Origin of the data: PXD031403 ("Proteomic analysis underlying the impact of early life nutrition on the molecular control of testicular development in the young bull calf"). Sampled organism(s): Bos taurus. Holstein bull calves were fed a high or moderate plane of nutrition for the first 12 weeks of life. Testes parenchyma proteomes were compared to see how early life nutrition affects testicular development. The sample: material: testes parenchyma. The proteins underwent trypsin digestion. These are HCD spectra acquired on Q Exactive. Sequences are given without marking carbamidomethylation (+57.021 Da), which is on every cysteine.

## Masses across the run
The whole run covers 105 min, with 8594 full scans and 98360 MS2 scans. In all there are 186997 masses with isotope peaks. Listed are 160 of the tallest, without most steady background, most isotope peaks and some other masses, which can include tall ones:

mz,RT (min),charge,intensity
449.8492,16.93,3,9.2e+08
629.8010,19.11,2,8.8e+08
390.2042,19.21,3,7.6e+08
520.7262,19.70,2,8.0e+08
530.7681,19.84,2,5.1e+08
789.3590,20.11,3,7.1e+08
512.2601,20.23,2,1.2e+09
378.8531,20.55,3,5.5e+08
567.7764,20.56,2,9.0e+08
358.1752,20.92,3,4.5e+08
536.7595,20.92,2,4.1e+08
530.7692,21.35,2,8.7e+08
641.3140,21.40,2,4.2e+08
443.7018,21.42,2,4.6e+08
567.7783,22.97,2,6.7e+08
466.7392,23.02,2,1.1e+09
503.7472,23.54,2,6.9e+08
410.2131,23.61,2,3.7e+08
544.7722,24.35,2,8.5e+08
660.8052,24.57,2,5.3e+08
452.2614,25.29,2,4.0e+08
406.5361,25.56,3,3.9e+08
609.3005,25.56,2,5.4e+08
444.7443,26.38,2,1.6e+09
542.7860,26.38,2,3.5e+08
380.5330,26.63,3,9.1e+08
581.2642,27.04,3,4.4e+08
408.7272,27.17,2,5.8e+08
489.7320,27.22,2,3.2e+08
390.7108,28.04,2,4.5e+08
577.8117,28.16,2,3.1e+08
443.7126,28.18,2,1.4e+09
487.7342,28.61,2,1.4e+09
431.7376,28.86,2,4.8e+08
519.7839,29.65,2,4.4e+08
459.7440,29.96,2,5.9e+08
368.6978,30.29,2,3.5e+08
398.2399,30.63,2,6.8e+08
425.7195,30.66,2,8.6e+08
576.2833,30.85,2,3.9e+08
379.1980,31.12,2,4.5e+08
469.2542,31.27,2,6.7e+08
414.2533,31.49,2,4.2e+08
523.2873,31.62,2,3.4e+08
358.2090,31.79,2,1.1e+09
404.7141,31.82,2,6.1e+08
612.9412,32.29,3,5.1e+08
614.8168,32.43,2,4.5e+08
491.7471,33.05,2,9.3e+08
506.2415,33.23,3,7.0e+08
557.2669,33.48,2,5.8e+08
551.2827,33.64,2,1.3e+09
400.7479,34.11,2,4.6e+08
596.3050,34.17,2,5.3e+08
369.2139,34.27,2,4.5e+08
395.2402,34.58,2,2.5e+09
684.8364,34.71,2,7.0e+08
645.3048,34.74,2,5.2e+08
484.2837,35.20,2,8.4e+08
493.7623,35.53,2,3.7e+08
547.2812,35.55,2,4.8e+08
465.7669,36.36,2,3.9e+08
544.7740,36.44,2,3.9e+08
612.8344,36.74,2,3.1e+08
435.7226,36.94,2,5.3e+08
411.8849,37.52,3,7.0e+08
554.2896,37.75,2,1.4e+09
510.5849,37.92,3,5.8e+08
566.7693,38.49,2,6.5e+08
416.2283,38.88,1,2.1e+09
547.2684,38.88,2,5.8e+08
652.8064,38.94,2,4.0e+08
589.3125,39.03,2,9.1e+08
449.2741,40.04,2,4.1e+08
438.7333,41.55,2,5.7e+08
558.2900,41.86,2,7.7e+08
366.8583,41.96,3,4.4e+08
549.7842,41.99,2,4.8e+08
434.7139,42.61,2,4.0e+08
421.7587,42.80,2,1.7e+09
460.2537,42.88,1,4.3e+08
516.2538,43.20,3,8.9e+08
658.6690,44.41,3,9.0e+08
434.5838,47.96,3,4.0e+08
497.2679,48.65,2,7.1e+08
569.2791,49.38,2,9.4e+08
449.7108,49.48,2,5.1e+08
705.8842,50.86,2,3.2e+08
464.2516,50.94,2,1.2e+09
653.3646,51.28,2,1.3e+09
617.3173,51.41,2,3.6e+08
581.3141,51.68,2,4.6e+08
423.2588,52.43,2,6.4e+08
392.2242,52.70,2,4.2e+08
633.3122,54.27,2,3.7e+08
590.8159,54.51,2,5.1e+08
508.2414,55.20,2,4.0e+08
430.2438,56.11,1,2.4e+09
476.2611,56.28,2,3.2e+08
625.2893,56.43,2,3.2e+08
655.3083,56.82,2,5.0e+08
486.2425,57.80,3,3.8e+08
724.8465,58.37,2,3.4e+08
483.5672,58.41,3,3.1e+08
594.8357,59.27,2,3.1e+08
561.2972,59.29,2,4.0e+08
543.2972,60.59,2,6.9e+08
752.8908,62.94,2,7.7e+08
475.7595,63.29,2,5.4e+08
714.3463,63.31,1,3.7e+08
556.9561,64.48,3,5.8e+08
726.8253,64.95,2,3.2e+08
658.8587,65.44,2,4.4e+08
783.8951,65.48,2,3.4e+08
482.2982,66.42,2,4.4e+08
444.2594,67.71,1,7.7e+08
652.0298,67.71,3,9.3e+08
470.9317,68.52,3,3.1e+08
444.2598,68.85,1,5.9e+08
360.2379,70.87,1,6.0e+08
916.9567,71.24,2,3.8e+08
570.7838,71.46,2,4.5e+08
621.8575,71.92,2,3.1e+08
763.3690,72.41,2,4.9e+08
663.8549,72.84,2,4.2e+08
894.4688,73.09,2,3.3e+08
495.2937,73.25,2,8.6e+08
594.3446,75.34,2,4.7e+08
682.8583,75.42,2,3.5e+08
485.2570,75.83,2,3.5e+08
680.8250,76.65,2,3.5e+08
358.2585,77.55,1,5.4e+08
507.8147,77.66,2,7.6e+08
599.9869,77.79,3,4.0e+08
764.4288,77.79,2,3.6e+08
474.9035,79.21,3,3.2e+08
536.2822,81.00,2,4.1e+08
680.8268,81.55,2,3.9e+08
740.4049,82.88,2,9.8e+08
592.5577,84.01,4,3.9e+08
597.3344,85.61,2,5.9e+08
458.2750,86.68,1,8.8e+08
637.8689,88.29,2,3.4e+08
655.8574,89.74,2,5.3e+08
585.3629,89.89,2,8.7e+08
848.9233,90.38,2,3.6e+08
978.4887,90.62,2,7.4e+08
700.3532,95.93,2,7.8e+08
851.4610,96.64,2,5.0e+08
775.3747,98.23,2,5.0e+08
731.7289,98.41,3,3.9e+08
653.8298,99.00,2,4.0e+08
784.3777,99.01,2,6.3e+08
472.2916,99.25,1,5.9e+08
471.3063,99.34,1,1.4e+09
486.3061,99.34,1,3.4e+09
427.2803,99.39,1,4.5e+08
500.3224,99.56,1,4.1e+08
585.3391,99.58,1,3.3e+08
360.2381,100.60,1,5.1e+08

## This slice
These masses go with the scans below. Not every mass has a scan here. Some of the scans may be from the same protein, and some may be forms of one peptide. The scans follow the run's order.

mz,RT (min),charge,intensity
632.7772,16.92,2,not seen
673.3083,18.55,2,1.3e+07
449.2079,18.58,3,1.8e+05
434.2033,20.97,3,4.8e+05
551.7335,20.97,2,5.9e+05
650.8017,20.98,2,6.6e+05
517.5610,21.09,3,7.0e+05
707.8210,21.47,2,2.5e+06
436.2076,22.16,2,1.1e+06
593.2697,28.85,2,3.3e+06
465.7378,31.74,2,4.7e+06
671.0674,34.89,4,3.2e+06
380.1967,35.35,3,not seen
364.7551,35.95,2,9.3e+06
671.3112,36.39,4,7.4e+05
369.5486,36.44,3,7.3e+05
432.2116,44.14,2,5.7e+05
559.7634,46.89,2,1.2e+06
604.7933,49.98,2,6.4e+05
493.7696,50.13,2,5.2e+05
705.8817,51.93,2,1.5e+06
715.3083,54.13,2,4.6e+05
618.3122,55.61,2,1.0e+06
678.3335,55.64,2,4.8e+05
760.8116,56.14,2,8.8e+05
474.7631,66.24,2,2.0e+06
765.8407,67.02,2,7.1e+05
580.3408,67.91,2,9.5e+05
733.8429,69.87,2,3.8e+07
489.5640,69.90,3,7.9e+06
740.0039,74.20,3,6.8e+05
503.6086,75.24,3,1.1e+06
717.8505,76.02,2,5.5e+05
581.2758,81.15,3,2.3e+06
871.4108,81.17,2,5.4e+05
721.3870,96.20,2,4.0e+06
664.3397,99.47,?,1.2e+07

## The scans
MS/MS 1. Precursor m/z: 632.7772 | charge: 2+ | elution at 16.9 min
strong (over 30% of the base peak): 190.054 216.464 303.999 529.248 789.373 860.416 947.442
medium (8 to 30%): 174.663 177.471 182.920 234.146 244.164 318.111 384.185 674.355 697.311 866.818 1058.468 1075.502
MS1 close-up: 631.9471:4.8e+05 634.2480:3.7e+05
Fragment matches:
ion	m/z
y2 +PK	244.164
y6	674.355
y7 +D	789.373
y8 +A	860.416
y9 +S	947.442
y10 +Q	1075.502
b1 +[+42.0106]-M[+15.9949]	190.054
b2 +Q	318.111
y10-17	1058.468
y10-18^2+	529.248
ID: [+42.0106]-M[+15.9949]QSADSQNTPK
Estimated confidence: almost certain
Other candidates: none found
From: Deoxynucleoside triphosphate triphosphohydrolase SAMHD1 (SAMHD1, Q0VCA5)

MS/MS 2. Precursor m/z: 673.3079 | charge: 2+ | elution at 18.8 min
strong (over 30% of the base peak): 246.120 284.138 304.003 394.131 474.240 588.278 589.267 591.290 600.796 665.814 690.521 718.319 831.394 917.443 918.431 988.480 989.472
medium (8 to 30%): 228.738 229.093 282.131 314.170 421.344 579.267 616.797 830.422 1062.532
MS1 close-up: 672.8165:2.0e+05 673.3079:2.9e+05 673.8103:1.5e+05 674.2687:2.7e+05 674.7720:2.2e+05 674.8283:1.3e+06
Fragment matches:
ion	m/z
y5	474.240
y6 +N[+0.9840]	589.267
y7 +E	718.319
y8 +L	831.394
y9 +S	918.431
y10 +A	989.472
b3 +GGN	229.093
ID: GGNQASLEN[+0.9840]GNAGR
Estimated confidence: almost certain
Other candidates: none found
From: Superoxide dismutase [Cu-Zn] (SOD3, A0AAA9TFG3)

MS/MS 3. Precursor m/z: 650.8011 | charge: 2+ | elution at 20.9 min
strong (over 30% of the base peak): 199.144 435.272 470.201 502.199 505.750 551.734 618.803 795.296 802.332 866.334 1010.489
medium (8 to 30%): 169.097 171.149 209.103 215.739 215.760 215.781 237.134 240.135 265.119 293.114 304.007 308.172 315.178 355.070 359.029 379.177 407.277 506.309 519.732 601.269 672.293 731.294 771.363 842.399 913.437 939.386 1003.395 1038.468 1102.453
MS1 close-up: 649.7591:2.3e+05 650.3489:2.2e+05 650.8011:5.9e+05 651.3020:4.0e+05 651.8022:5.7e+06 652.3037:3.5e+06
Fragment matches:
ion	m/z
y3 +M[+15.9949]GR	379.177
y7	795.296
y8 +A	866.334
y9 +H	1003.395
y9^2+	502.199
y10 +V	1102.453
y10^2+	551.734
y11^2+ +V	601.269
b2 +VV	199.144
b4 +VH	435.272
b5 +A	506.309
y3-64	315.178
y7-64	731.294
y8-64	802.332
y9-64^2+	470.201
y10-64	1038.468
y10-64^2+	519.732
a2	171.149
a4	407.277
prec-64^2+	618.803
internal-HA	209.103
internal-VH	237.134
internal-VHA	308.172
ID: VVVHAGEDDM[+15.9949]GR
Estimated confidence: almost certain
Other candidates: none found
From: Superoxide dismutase [Cu-Zn] (SOD3, A0AAA9TFG3)

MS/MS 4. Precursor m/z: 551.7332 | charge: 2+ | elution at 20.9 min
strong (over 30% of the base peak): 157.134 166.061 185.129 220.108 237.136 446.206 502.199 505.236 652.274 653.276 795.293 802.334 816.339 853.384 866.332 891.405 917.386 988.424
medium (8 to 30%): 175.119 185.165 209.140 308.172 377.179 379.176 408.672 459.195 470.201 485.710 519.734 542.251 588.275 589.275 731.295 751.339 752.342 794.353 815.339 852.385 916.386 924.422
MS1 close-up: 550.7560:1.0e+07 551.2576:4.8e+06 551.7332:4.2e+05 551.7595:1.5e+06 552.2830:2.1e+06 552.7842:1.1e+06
Relative to scan 3, this peptide measures about 198.14 Da lighter. The two peak together, so the shorter may have broken off the longer in the ion source. Recurring here: scan 3's y3, y7, y8 and y9^2+. Moved by the same mass: scan 3's b4 to 237.136 (b2 here), b5 to 308.172 (b3 here).
Fragment matches:
ion	m/z
y1 +R	175.119
y3 +M[+15.9949]G	379.176
y7	795.293
y8 +A	866.332
y9^2+ +H	502.199
b2 +VH	237.136
b3 +A	308.172
y7-64	731.295
y8-64	802.334
y9-64^2+	470.201
a2	209.140
prec-64^2+	519.734
ID: VHAGEDDM[+15.9949]GR
Estimated confidence: almost certain
Other candidates: none found
From: Superoxide dismutase [Cu-Zn] (SOD3, A0AAA9TFG3)

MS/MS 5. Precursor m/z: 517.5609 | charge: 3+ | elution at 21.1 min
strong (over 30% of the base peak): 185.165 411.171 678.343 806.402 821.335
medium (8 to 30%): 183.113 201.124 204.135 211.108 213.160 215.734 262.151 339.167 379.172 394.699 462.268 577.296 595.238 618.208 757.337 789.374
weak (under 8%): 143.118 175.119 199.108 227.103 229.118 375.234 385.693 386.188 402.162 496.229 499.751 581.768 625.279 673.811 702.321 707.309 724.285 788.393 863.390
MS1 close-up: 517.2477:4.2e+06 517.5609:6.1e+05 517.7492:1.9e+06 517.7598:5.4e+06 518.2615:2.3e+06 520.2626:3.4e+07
Fragment matches:
ion	m/z
y1 +R	175.119
y10^2+	581.768
y11^2+ +S	625.279
y12^2+ +P	673.811
y13^2+ +G	702.321
prec-64^3+	496.229
ID: M[+15.9949]GPSGGEGLECERR
Estimated confidence: highly likely
Other candidates: none found
From: LIM and SH3 domain protein 1 (LASP1, Q3B7M5)
Likely interfering peptide: EVQTDSISR (2+, m/z 517.76): b2 229.118, y2 262.151, y3 375.234, y4 462.268, y5 577.296, y6 678.343, y7 806.402

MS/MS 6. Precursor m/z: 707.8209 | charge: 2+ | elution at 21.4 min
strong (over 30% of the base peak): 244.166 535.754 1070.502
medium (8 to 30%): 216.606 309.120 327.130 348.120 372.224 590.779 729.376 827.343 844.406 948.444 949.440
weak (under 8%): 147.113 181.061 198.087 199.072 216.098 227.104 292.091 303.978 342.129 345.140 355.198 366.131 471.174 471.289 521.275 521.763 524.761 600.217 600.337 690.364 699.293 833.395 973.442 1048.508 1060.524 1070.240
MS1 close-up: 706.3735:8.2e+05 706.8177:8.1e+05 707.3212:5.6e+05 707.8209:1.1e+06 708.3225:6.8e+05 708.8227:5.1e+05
Fragment matches:
ion	m/z
y1 +K	147.113
y2 +P	244.166
y3 +Q	372.224
y4 +V	471.289
y5 +E	600.337
y6 +E	729.376
y7 +D	844.406
y8 +E	973.442
y9 +P	1070.502
y9^2+	535.754
b3 +ESQ	345.140
y3-17	355.198
y10-18^2+	590.779
b2-18	199.072
b3-18	327.130
internal-SQ-18	198.087
internal-SQ	216.098
internal-PE	227.104
internal-PED	342.129
internal-PEDE	471.174
internal-PEDEE	600.217
ID: ESQPEDEEVQPK
Estimated confidence: almost certain
Other candidates: none found
From: Protein XRP2 (RP2, A7Z024)

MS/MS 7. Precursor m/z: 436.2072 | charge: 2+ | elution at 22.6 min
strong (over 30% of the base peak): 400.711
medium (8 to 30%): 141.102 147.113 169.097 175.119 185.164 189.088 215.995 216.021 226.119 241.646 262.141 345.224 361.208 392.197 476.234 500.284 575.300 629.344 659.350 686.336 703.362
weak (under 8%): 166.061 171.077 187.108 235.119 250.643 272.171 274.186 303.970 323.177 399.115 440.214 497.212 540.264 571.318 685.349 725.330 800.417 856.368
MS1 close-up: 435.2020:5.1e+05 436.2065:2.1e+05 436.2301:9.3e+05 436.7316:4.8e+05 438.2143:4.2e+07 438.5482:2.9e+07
Fragment matches:
ion	m/z
y1 +R	175.119
y2 +V	274.186
y3 +A	345.224
y4^2+ +H	241.646
y5^2+ +Y	323.177
ID: [-17.0265]-QDYHAVR
Estimated confidence: highly likely
Other candidates: none found
From: Plasma membrane calcium-transporting ATPase 4 (ATP2B4, D3K0R6)

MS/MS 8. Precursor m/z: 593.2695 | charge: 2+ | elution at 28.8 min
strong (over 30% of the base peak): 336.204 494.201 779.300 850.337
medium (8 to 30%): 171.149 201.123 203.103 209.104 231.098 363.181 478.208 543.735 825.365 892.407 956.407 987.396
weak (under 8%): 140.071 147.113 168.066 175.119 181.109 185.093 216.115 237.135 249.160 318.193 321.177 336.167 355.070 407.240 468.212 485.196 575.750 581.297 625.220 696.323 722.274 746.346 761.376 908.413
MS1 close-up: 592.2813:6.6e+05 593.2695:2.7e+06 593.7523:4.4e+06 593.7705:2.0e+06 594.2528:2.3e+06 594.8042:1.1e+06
Relative to scan 3, this peptide measures about 115.06 Da lighter. Moved by the same mass, divided by the ion's charge: that scan's y10 to 987.396 (y9 here), y10^2+ to 494.201 (y9^2+ here), y11^2+ to 543.735 (y10^2+ here).
Fragment matches:
ion	m/z
y1 +R	175.119
y3 +MG	363.181
y4 +D	478.208
y6 +ED	722.274
y7 +G	779.300
y8 +A	850.337
y9 +H	987.396
y9^2+	494.201
y10^2+ +V	543.735
b3 +VVH	336.204
b4 +A	407.240
y9-18^2+	485.196
b3-18	318.193
a2	171.149
internal-HA-28	181.109
internal-HA	209.104
internal-VH	237.135
ID: VVHAGEDDMGR
Estimated confidence: almost certain
Other candidates: none found
From: Superoxide dismutase [Cu-Zn] (SOD3, A0AAA9TFG3)

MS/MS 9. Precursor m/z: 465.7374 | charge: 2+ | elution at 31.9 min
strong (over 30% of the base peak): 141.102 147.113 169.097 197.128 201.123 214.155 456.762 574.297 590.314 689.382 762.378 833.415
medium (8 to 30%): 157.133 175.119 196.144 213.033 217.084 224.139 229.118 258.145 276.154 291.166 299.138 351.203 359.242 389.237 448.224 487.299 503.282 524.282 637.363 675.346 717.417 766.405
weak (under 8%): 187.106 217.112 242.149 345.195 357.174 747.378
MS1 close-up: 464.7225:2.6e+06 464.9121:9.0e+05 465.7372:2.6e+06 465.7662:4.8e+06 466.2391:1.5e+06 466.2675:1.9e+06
Fragment matches:
ion	m/z
y1 +K	147.113
y3 +GS	291.166
y5 +PW	574.297
y6 +T	675.346
y7 +S	762.378
y8 +A	833.415
b2 +PA	169.097
b4 +ST	357.174
a2	141.102
ID: PASTPWGSK
Estimated confidence: almost certain
Other candidates: none found
From: Actin-related protein 2/3 complex subunit 1A (ARPC1A, Q1JP79)

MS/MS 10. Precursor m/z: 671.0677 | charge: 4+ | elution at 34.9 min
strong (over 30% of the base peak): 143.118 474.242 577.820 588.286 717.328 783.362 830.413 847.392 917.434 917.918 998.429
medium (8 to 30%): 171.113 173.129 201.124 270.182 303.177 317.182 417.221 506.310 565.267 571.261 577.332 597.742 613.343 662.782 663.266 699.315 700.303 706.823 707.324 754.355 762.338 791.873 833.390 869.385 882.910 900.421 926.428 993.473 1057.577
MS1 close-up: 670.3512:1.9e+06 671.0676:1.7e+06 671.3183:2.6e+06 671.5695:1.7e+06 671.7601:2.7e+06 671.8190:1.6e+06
Fragment matches:
ion	m/z
y3 +AGR	303.177
y4 +N	417.221
y5 +G	474.242
y6 +N	588.286
y7 +E	717.328
y8 +L	830.413
b2 +AV	171.113
b3 +V	270.182
b5 +VH	506.310
b10	993.473
b16^2+	783.362
b17^2+ +Q	847.392
b17^3+	565.267
b18^2+ +A	882.910
b19^2+ +S	926.428
y6-17	571.261
y7-18	699.315
y7-17	700.303
y9-17	900.421
b19-17^2+	917.918
a2	143.118
internal-SL-28	173.129
internal-SL	201.124
ID: AVVVHAGEDDMGRGGNQASLENGNAGR
Estimated confidence: almost certain
Other candidates: none found
From: Superoxide dismutase [Cu-Zn] (SOD3, A0AAA9TFG3)

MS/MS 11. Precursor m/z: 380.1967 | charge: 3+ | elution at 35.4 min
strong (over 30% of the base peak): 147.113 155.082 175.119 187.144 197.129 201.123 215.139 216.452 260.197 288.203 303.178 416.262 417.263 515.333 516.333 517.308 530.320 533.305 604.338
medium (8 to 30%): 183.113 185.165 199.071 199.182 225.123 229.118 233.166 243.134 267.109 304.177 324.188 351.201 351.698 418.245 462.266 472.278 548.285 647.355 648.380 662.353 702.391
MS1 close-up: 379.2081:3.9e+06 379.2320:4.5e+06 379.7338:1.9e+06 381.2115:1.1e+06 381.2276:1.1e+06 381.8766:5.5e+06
Fragment matches:
ion	m/z
y1 +K	147.113
y3 +DR	418.245
y4 +V	517.308
b2 +TI	215.139
y5-18	662.353
b2-18	197.129
a2	187.144
ID: TIEDYVDRK
Estimated confidence: highly likely
Other candidates: none found
From: Interleukin-1 receptor-associated kinase 4 (IRAK4, Q1RMT8)

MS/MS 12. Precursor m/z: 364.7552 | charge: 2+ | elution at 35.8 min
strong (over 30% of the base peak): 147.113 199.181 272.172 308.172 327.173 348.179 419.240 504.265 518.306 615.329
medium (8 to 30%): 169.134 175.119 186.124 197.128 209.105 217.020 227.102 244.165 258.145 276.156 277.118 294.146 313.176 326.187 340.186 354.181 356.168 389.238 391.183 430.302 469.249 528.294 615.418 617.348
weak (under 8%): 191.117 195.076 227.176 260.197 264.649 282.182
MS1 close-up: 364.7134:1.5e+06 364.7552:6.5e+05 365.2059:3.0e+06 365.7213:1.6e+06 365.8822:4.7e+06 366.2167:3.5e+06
Fragment matches:
ion	m/z
y1 +K	147.113
y2 +I	260.197
y4 +VA	430.302
y6 +GK	615.418
b3-17	282.182
ID: IGKVAIK
Estimated confidence: about even
Other candidates: LKGLLGK [less likely]

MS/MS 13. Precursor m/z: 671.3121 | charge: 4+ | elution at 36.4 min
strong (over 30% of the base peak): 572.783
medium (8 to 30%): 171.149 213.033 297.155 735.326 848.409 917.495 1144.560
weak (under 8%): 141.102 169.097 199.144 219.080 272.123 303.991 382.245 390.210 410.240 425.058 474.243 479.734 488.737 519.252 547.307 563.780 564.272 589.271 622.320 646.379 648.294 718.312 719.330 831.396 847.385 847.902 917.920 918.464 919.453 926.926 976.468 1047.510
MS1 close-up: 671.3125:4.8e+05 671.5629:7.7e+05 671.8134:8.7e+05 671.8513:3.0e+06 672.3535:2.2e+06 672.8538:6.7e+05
Compared with scan 10, the neutral mass is about 0.98 Da heavier. Recurring here: scan 10's b17^2+ and y5. Moved by the same mass: scan 10's y6 to 589.271, y7 to 718.312, y8 to 831.396.
Fragment matches:
ion	m/z
y5	474.243
y6 +N[+0.9840]	589.271
y7 +E	718.312
y8 +L	831.396
b17^2+	847.385
b19-17^2+	917.920
ID: AVVVHAGEDDMGRGGNQASLEN[+0.9840]GNAGR
Estimated confidence: about even
Other candidates: none found
From: Superoxide dismutase [Cu-Zn] (SOD3, A0AAA9TFG3), if the peptide is right

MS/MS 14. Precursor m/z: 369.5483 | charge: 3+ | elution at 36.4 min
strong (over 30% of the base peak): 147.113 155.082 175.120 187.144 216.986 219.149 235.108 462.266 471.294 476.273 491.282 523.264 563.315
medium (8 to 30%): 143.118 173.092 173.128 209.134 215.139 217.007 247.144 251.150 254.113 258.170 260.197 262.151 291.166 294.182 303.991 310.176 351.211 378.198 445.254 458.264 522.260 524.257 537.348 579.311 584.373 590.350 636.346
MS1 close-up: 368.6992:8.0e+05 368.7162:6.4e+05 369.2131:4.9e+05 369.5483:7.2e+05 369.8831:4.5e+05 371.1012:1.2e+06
Fragment matches:
ion	m/z
y1 +R	175.120
y2 +S	262.151
y4 +SI	462.266
y5 +T	563.315
b2 +LH	251.150
b4 +PP	445.254
ID: LHPPVTSISR
Estimated confidence: almost certain
Other candidates: none found
From: Phylloquinone omega-hydroxylase CYP4F2-like (LOC507615, A0AAA9S7M4)

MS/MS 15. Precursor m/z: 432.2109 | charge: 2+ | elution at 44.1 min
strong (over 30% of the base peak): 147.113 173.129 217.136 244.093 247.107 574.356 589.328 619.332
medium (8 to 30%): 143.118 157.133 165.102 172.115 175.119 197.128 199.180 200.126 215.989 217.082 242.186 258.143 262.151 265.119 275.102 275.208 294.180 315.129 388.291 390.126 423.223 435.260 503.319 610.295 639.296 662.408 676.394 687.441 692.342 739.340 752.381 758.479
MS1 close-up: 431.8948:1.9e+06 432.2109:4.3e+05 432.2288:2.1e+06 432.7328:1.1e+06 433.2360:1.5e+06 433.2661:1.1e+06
Fragment matches:
ion	m/z
y1 +K	147.113
y5	639.296
y6 +L	752.381
y2-18	258.143
a2	197.128
ID: [-17.0265]-QLYEAEK
Estimated confidence: highly likely
Other candidates: none found
From: RB1-inducible coiled-coil protein 1 (RB1CC1, E1BH45)

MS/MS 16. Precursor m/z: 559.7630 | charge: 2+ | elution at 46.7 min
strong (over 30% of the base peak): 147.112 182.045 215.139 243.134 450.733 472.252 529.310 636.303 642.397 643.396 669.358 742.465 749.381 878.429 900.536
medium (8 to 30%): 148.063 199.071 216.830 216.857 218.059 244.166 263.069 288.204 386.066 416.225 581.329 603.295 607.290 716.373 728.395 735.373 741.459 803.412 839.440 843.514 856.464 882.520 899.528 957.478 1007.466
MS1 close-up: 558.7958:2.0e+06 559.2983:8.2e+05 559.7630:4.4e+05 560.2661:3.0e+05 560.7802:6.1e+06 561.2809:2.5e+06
Fragment matches:
ion	m/z
y1 +K	147.112
y5	581.329
y6 +F	728.395
y7 +Q	856.464
b2 +DM[+15.9949]	263.069
b2-64	199.071
ID: DM[+15.9949]QFYGTLK
Estimated confidence: more likely than not
Other candidates: none found
From: Phylloquinone omega-hydroxylase CYP4F2-like (LOC507615, A0AAA9S7M4), if the peptide is right

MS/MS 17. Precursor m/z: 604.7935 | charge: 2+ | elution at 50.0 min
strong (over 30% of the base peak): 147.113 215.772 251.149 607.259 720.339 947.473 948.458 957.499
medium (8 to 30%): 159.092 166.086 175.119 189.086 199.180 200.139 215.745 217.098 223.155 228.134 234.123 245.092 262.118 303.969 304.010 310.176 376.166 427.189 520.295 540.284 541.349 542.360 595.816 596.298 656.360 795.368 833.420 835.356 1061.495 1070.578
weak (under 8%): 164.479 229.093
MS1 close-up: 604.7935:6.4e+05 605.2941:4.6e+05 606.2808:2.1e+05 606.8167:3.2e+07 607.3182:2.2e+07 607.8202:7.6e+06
Fragment matches:
ion	m/z
y1 +K	147.113
y5	607.259
y6 +L	720.339
y7 +L	833.420
y8 +N	947.473
y9 +N	1061.495
b2 +FN	262.118
b3 +N	376.166
b2-17	245.092
a2	234.123
ID: FNNLLSEEDK
Estimated confidence: almost certain
Other candidates: none found
From: Serine/threonine-protein kinase Chk2 (CHEK2, Q58DJ9)

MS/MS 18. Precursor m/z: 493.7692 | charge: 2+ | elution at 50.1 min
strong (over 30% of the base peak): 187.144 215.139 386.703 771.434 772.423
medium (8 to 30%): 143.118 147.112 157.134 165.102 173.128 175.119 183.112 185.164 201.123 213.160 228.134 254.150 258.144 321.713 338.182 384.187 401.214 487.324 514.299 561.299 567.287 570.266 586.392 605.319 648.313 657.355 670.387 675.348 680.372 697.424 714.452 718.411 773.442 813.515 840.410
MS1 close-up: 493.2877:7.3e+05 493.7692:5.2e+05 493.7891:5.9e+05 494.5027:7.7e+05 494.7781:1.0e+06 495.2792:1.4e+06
Fragment matches:
ion	m/z
y1 +K	147.112
y6	675.348
y6^2+	338.182
y7^2+ +P	386.703
b2 +LT	215.139
b8	840.410
y2-17	201.123
a2	187.144
ID: LTPWEAAAK
Estimated confidence: highly likely
Other candidates: none found
From: Synaptopodin-2 (SYNPO2, A0AAA9SG98)
Likely interfering peptide: ATVQVVAGLK (2+, m/z 493.31): y5 487.324, y6 586.392, y7 714.452, y8 813.515

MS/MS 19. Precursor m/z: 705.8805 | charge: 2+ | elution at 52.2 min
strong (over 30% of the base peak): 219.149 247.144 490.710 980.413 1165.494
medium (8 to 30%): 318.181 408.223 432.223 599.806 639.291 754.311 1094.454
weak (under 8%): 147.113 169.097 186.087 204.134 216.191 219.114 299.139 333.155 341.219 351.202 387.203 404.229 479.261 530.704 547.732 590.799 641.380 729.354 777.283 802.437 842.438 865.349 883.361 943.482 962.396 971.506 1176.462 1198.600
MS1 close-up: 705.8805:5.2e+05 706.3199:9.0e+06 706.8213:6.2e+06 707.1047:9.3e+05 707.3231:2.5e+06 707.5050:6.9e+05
Fragment matches:
ion	m/z
y6	729.354
y7 +L	842.438
y8 +T	943.482
y11 +PSA	1198.600
y11^2+	599.806
y11-18^2+	590.799
ID: VLPSATLEAEQPR
Estimated confidence: highly likely
Other candidates: none found
From: Superoxide dismutase [Cu-Zn] (SOD3, A0AAA9TFG3)
Likely interfering peptide: VFANPEDCAGFGK (2+, m/z 706.32): y1 147.113, y2 204.134, b2 247.144, b3 318.181, y3 351.202, y4 408.223, b4 432.223, y5 479.261, y6 639.291, y8 883.361, y9 980.413, y10 1094.454, y11 1165.494

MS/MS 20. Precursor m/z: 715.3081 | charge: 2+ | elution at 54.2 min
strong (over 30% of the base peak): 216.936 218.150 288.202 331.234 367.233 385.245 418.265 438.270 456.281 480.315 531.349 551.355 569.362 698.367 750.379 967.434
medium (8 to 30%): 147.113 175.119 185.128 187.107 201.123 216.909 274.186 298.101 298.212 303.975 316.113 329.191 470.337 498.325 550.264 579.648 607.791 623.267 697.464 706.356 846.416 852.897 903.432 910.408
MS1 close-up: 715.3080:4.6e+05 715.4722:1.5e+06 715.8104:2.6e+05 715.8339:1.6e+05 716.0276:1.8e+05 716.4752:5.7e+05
Fragment matches:
ion	m/z
y1 +R	175.119
y2 +L	288.202
y4 +M[+15.9949]D	550.264
y6 +TV	750.379
y7 +C	910.408
y8 +G	967.434
b3 +EGE	316.113
y7-64	846.416
y8-64	903.432
b3-18	298.101
ID: EGEFGCTVM[+15.9949]DLR
Estimated confidence: almost certain
Other candidates: none found
From: Plasma membrane calcium-transporting ATPase 4 (ATP2B4, D3K0R6)

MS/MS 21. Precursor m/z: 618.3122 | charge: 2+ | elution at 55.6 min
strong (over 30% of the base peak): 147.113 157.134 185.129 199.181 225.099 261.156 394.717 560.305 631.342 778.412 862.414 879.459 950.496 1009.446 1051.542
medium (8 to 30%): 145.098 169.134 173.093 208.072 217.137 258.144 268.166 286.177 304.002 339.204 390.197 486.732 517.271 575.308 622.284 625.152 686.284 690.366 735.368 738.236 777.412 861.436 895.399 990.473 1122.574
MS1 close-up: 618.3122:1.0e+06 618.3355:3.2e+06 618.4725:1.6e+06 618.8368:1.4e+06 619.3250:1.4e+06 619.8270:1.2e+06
Fragment matches:
ion	m/z
y1 +K	147.113
y5	622.284
y6 +I	735.368
y7 +C	895.399
y8 +N	1009.446
a2	199.181
ID: LLNCIQDTMK
Estimated confidence: almost certain
Other candidates: none found
From: Deoxynucleoside triphosphate triphosphohydrolase SAMHD1 (SAMHD1, Q0VCA5)
Likely interfering peptide: LATATFAGIENK (2+, m/z 618.34): b2 185.129, y2 261.156, b3 286.177, y3 390.197, y5 560.305, y6 631.342, y7 778.412, y8 879.459, y9 950.496, y10 1051.542, y11 1122.574

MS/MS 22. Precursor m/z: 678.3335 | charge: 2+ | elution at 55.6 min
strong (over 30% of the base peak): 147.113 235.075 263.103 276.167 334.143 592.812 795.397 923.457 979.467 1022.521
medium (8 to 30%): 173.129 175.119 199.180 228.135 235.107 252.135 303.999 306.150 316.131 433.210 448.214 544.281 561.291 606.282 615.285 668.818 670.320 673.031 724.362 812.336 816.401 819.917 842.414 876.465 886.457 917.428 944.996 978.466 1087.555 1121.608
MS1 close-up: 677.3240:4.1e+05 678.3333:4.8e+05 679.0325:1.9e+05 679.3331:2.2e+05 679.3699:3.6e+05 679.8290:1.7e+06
Fragment matches:
ion	m/z
y1 +R	175.119
y2 +T	276.167
y4 +GD	448.214
y5 +I	561.291
y6 +Y	724.362
y7 +A	795.397
y8 +Q	923.457
y9 +V	1022.521
y10 +V	1121.608
b2 +M[+15.9949]S	235.075
b3 +V	334.143
b4 +V	433.210
b3-18	316.131
b6-17	615.285
a3	306.150
internal-VQ	228.135
internal-AY	235.107
ID: M[+15.9949]SVVQAYIGDTR
Estimated confidence: almost certain
Other candidates: none found
From: Plasma membrane calcium-transporting ATPase 4 (ATP2B4, D3K0R6)

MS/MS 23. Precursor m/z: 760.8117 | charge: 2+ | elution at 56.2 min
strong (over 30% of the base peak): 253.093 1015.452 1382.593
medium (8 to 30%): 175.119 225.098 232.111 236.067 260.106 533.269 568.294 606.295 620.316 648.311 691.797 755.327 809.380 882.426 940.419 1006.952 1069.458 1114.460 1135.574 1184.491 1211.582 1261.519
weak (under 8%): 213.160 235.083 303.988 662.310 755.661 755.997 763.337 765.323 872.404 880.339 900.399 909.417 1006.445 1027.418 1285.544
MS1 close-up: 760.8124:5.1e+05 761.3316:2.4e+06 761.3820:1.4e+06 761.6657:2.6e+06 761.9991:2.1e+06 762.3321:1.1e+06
Fragment matches:
ion	m/z
y6	765.323
y7 +D	880.339
y8 +F	1027.418
y9 +S	1114.460
y10 +F	1261.519
b2 +CV	260.106
a2	232.111
ID: CVFSFDSNCQEK
Estimated confidence: highly likely
Other candidates: none found
From: Phylloquinone omega-hydroxylase CYP4F2-like (LOC507615, A0AAA9S7M4)

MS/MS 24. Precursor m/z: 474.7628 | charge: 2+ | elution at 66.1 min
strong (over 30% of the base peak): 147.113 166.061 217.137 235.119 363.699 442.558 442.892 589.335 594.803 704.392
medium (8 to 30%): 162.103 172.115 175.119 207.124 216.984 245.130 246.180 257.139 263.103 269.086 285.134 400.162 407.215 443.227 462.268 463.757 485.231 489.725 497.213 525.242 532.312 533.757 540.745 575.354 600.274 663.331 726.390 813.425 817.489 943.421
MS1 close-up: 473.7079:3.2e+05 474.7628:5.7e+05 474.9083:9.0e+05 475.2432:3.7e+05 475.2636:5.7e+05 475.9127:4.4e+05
Fragment matches:
ion	m/z
y1 +R	175.119
y4 +SLS	462.268
y5 +L	575.354
y6 +E	704.392
y7 +L	817.489
b2 +ML	245.130
a2	217.137
ID: MLELSLSR
Estimated confidence: almost certain
Other candidates: none found
From: Phylloquinone omega-hydroxylase CYP4F2-like (LOC507615, A0AAA9S7M4)

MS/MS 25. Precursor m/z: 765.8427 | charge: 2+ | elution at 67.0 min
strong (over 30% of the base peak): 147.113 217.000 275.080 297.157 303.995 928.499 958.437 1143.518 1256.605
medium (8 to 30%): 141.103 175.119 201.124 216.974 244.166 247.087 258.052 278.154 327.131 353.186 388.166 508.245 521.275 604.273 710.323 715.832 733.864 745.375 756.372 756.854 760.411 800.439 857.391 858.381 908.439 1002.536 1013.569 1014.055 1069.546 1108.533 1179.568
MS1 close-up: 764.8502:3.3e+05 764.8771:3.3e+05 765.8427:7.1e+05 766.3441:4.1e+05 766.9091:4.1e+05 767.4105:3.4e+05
Fragment matches:
ion	m/z
y1 +K	147.113
y2 +M	278.154
y4 +TE	508.245
y6 +AM	710.323
y7 +F	857.391
y8 +T	958.437
y10 +GQ	1143.518
y11 +I	1256.605
b2 +NC	275.080
b3 +I	388.166
b2-17	258.052
a2	247.087
ID: NCIGQTFAMTEMK
Estimated confidence: almost certain
Other candidates: none found
From: Phylloquinone omega-hydroxylase CYP4F2-like (LOC507615, A0AAA9S7M4)

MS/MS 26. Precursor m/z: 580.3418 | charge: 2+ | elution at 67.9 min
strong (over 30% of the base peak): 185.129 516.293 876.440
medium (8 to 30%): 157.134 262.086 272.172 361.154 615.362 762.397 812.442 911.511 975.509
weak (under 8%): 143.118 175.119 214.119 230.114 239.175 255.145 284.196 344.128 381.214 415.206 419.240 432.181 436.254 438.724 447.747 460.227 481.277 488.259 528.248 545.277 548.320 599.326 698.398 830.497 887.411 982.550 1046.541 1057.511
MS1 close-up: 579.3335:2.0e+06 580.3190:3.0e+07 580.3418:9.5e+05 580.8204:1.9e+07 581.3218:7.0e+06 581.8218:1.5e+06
Fragment matches:
ion	m/z
y8	830.497
b3 +SAA	230.114
ID: SAAVVTLLGAEK via the M+1 peak
Estimated confidence: less likely
Other candidates: LAPGPRPTPPR via the M+1 peak [less likely]
From: Synaptopodin-2 (SYNPO2, A0AAA9SG98), if the peptide is right

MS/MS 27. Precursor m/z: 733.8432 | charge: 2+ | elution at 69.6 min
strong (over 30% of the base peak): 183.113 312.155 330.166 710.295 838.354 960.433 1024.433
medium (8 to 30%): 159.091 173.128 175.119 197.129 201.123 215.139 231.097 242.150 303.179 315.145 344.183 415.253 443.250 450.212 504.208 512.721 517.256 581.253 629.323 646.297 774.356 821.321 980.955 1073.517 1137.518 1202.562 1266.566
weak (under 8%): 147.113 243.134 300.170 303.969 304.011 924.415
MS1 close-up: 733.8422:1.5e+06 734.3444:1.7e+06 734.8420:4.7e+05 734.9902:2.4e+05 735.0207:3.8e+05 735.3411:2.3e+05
Fragment matches:
ion	m/z
y1 +R	175.119
y2 +Q	303.179
y3 +M[+15.9949]	450.212
y4 +M	581.253
y5 +E	710.295
y6 +Q	838.354
y7 +W	1024.433
y7^2+	512.721
y8 +I	1137.518
y9 +E	1266.566
b2 +VT	201.123
b3 +E	330.166
b4 +I	443.250
b5 +W	629.323
y4-64	517.256
y5-64	646.297
y6-64	774.356
y6-17	821.321
y7-64	960.433
y7-17^2+	504.208
y8-64	1073.517
y9-64	1202.562
b2-18	183.113
b3-18	312.155
a2	173.128
a4	415.253
internal-EI-28	215.139
internal-TE	231.097
internal-EI	243.134
internal-IW	300.170
internal-WQ	315.145
internal-TEI	344.183
imm. W	159.091
ID: VTEIWQEMM[+15.9949]QR
Estimated confidence: highly likely
Other candidates: none found
From: Superoxide dismutase [Cu-Zn] (SOD3, A0AAA9TFG3)

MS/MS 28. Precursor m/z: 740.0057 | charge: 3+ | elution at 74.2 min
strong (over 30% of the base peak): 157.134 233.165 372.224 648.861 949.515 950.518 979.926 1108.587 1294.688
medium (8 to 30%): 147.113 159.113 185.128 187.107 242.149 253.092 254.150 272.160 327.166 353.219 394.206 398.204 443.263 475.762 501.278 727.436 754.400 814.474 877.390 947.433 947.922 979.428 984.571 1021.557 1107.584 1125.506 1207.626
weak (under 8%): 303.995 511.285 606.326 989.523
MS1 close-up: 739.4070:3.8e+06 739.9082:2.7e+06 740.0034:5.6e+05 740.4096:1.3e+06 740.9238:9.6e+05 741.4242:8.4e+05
Fragment matches:
ion	m/z
y1 +K	147.113
y15^2+	877.390
y17^2+ +GM[+15.9949]	979.428
y17-64^2+	947.433
a2	233.165
y17^2+ iso1	979.926
ID: FLGM[+15.9949]ESCGIHETTFNSIMK
Estimated confidence: less likely
Other candidates: FLGMESCGIHETTFNSIM[+15.9949]K [less likely]
From: Actin, cytoplasmic 2 (ACTG1, P63258) (or a close relative), if the peptide is right

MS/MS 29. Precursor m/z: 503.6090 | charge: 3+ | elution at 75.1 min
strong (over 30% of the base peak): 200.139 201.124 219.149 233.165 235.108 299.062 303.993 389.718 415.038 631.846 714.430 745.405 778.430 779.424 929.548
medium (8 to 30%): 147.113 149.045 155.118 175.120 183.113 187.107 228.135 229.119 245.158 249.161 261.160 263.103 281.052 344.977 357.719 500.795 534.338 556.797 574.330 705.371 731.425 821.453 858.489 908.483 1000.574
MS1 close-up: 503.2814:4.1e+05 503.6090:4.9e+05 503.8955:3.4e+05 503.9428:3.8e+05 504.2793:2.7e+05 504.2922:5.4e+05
Fragment matches:
ion	m/z
y1 +K	147.113
y8	929.548
y9 +A	1000.574
y9^2+	500.795
y10^2+ +F	574.330
y11^2+ +D	631.846
y12^2+ +F	705.371
a2	219.149
ID: VFDFAGEEVRVIK
Estimated confidence: almost certain
Other candidates: none found
From: Craniofacial development protein 1 (CFDP1, Q8HXY9)

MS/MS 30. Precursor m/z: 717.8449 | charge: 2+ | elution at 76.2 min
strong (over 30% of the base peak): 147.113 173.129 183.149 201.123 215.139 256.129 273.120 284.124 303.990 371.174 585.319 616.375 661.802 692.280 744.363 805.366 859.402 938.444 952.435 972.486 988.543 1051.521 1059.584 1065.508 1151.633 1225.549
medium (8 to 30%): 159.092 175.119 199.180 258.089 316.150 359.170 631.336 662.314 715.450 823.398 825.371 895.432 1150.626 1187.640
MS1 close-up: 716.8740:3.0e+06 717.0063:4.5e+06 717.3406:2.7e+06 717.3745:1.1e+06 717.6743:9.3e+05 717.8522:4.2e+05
Fragment matches:
ion	m/z
y1 +K	147.113
y6	744.363
y7 +D	859.402
y8 +I	972.486
b2 +LS	201.123
b3 +D	316.150
a2	173.129
imm. W	159.092
ID: LSDFIDPQEGWK
Estimated confidence: highly likely
Other candidates: none found
From: Interleukin-1 receptor-associated kinase 4 (IRAK4, Q1RMT8)

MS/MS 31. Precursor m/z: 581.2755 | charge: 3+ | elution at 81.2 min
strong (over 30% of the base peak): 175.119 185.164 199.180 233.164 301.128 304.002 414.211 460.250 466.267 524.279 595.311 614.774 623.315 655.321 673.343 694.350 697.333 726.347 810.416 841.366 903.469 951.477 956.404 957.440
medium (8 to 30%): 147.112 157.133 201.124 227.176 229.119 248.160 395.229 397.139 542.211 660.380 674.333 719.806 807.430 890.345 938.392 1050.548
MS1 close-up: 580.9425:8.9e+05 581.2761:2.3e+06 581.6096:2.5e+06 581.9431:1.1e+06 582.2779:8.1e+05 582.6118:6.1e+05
Fragment matches:
ion	m/z
y1 +K	147.112
y2 +T	248.160
y3 +F	395.229
y4 +A	466.267
y5 +E	595.311
y6 +M	726.347
y7 +D	841.366
y8 +D	956.404
b2 +YH	301.128
b3 +I	414.211
b6 +STA	673.343
y8-18	938.392
b6-18	655.321
ID: YHISTAIDDMEAFTK
Estimated confidence: almost certain
Other candidates: none found
From: Deoxynucleoside triphosphate triphosphohydrolase SAMHD1 (SAMHD1, Q0VCA5)

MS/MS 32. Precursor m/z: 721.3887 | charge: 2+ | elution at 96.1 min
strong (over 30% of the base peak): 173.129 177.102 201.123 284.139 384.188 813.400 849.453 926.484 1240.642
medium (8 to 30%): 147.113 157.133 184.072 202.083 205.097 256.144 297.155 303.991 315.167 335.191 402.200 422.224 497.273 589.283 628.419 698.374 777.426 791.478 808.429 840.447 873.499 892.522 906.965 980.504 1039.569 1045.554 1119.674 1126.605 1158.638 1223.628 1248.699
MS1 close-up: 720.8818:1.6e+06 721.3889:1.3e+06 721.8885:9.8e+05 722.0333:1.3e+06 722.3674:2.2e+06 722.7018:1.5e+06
Fragment matches:
ion	m/z
y1 +K	147.113
y3 +TS	335.191
y4 +S	422.224
y6 +YI	698.374
y7 +D	813.400
y8 +L	926.484
y9 +I	1039.569
y10 +S	1126.605
y11 +N	1240.642
b2 +SI	201.123
b3 +N	315.167
b4 +S	402.200
y11-17	1223.628
b3-18	297.155
b4-18	384.188
b5-18	497.273
a2	173.129
internal-NS-18	184.072
internal-NS	202.083
ID: SINSILDYISTSK via the M+1 peak
Estimated confidence: highly likely
Other candidates: none found
From: COP9 signalosome complex subunit 2 (COPS2, G3X736)

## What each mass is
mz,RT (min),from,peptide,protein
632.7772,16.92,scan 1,[+42.0106]-M[+15.9949]QSADSQNTPK,SAMHD1
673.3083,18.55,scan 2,GGNQASLEN[+0.9840]GNAGR,SOD3
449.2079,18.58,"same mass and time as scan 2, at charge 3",GGNQASLEN[+0.9840]GNAGR,SOD3
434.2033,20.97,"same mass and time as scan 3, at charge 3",VVVHAGEDDM[+15.9949]GR,SOD3
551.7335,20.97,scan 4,VHAGEDDM[+15.9949]GR,SOD3
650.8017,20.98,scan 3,VVVHAGEDDM[+15.9949]GR,SOD3
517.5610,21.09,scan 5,M[+15.9949]GPSGGEGLECERR,LASP1
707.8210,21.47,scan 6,ESQPEDEEVQPK,RP2
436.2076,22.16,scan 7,[-17.0265]-QDYHAVR,ATP2B4
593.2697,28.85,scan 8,VVHAGEDDMGR,SOD3
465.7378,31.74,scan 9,PASTPWGSK,ARPC1A
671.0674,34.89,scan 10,AVVVHAGEDDMGRGGNQASLENGNAGR,SOD3
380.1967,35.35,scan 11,TIEDYVDRK,IRAK4
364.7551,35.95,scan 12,IGKVAIK (only a guess),-
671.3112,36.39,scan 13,AVVVHAGEDDMGRGGNQASLEN[+0.9840]GNAGR (uncertain),"SOD3, if the peptide is right"
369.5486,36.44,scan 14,LHPPVTSISR,Phylloquinone omega-hydroxylase CYP4F2-like (A0AAA9S7M4)
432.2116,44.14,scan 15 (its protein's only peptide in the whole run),[-17.0265]-QLYEAEK,RB1CC1 (rests on one peptide)
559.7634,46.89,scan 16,DM[+15.9949]QFYGTLK (uncertain),"Phylloquinone omega-hydroxylase CYP4F2-like (A0AAA9S7M4), if the peptide is right"
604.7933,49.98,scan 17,FNNLLSEEDK,CHEK2
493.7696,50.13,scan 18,LTPWEAAAK,SYNPO2
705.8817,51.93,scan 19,VLPSATLEAEQPR,SOD3
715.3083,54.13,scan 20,EGEFGCTVM[+15.9949]DLR,ATP2B4
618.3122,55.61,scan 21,LLNCIQDTMK,SAMHD1
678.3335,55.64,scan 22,M[+15.9949]SVVQAYIGDTR,ATP2B4
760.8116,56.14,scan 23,CVFSFDSNCQEK,Phylloquinone omega-hydroxylase CYP4F2-like (A0AAA9S7M4)
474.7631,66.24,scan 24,MLELSLSR,Phylloquinone omega-hydroxylase CYP4F2-like (A0AAA9S7M4)
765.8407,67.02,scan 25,NCIGQTFAMTEMK,Phylloquinone omega-hydroxylase CYP4F2-like (A0AAA9S7M4)
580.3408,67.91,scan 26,SAAVVTLLGAEK via the M+1 peak (only a guess),"SYNPO2, if the peptide is right"
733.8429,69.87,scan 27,VTEIWQEMM[+15.9949]QR,SOD3
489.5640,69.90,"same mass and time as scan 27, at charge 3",VTEIWQEMM[+15.9949]QR,SOD3
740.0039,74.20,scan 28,FLGM[+15.9949]ESCGIHETTFNSIMK (only a guess),"ACTG1 (or a close relative), if the peptide is right"
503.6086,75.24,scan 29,VFDFAGEEVRVIK,CFDP1
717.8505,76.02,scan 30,LSDFIDPQEGWK,IRAK4
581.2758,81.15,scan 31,YHISTAIDDMEAFTK,SAMHD1
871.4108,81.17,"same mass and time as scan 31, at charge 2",YHISTAIDDMEAFTK,SAMHD1
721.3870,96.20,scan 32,SINSILDYISTSK via the M+1 peak,COPS2
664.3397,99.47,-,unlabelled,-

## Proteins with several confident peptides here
- Scans 1, 21 and 31: 3 peptides of Deoxynucleoside triphosphate triphosphohydrolase SAMHD1 (SAMHD1, Q0VCA5). These scans cover residues 1-11, 95-104 and 396-410 of its 589 residues.
- Scans 2, 3, 4, 8, 10, 19 and 27: 7 peptides of Superoxide dismutase [Cu-Zn] (SOD3, A0AAA9TFG3). These scans cover residues 97-107, 124-136 and 236-262 of its 299 residues. Scan 13 may belong here too.
- Scans 7, 20 and 22: 3 peptides of Plasma membrane calcium-transporting ATPase 4 (ATP2B4, D3K0R6). These scans cover residues 19-30, 475-486 and 548-554 of its 1207 residues.
- Scans 11 and 30: 2 peptides of Interleukin-1 receptor-associated kinase 4 (IRAK4, Q1RMT8). These scans cover residues 22-33 and 410-418 of its 461 residues.
- Scans 14, 23, 24 and 25: 4 peptides of Phylloquinone omega-hydroxylase CYP4F2-like (LOC507615, A0AAA9S7M4). These scans cover residues 41-48, 246-257, 431-440 and 507-519 of its 563 residues. Scan 16 may belong here too.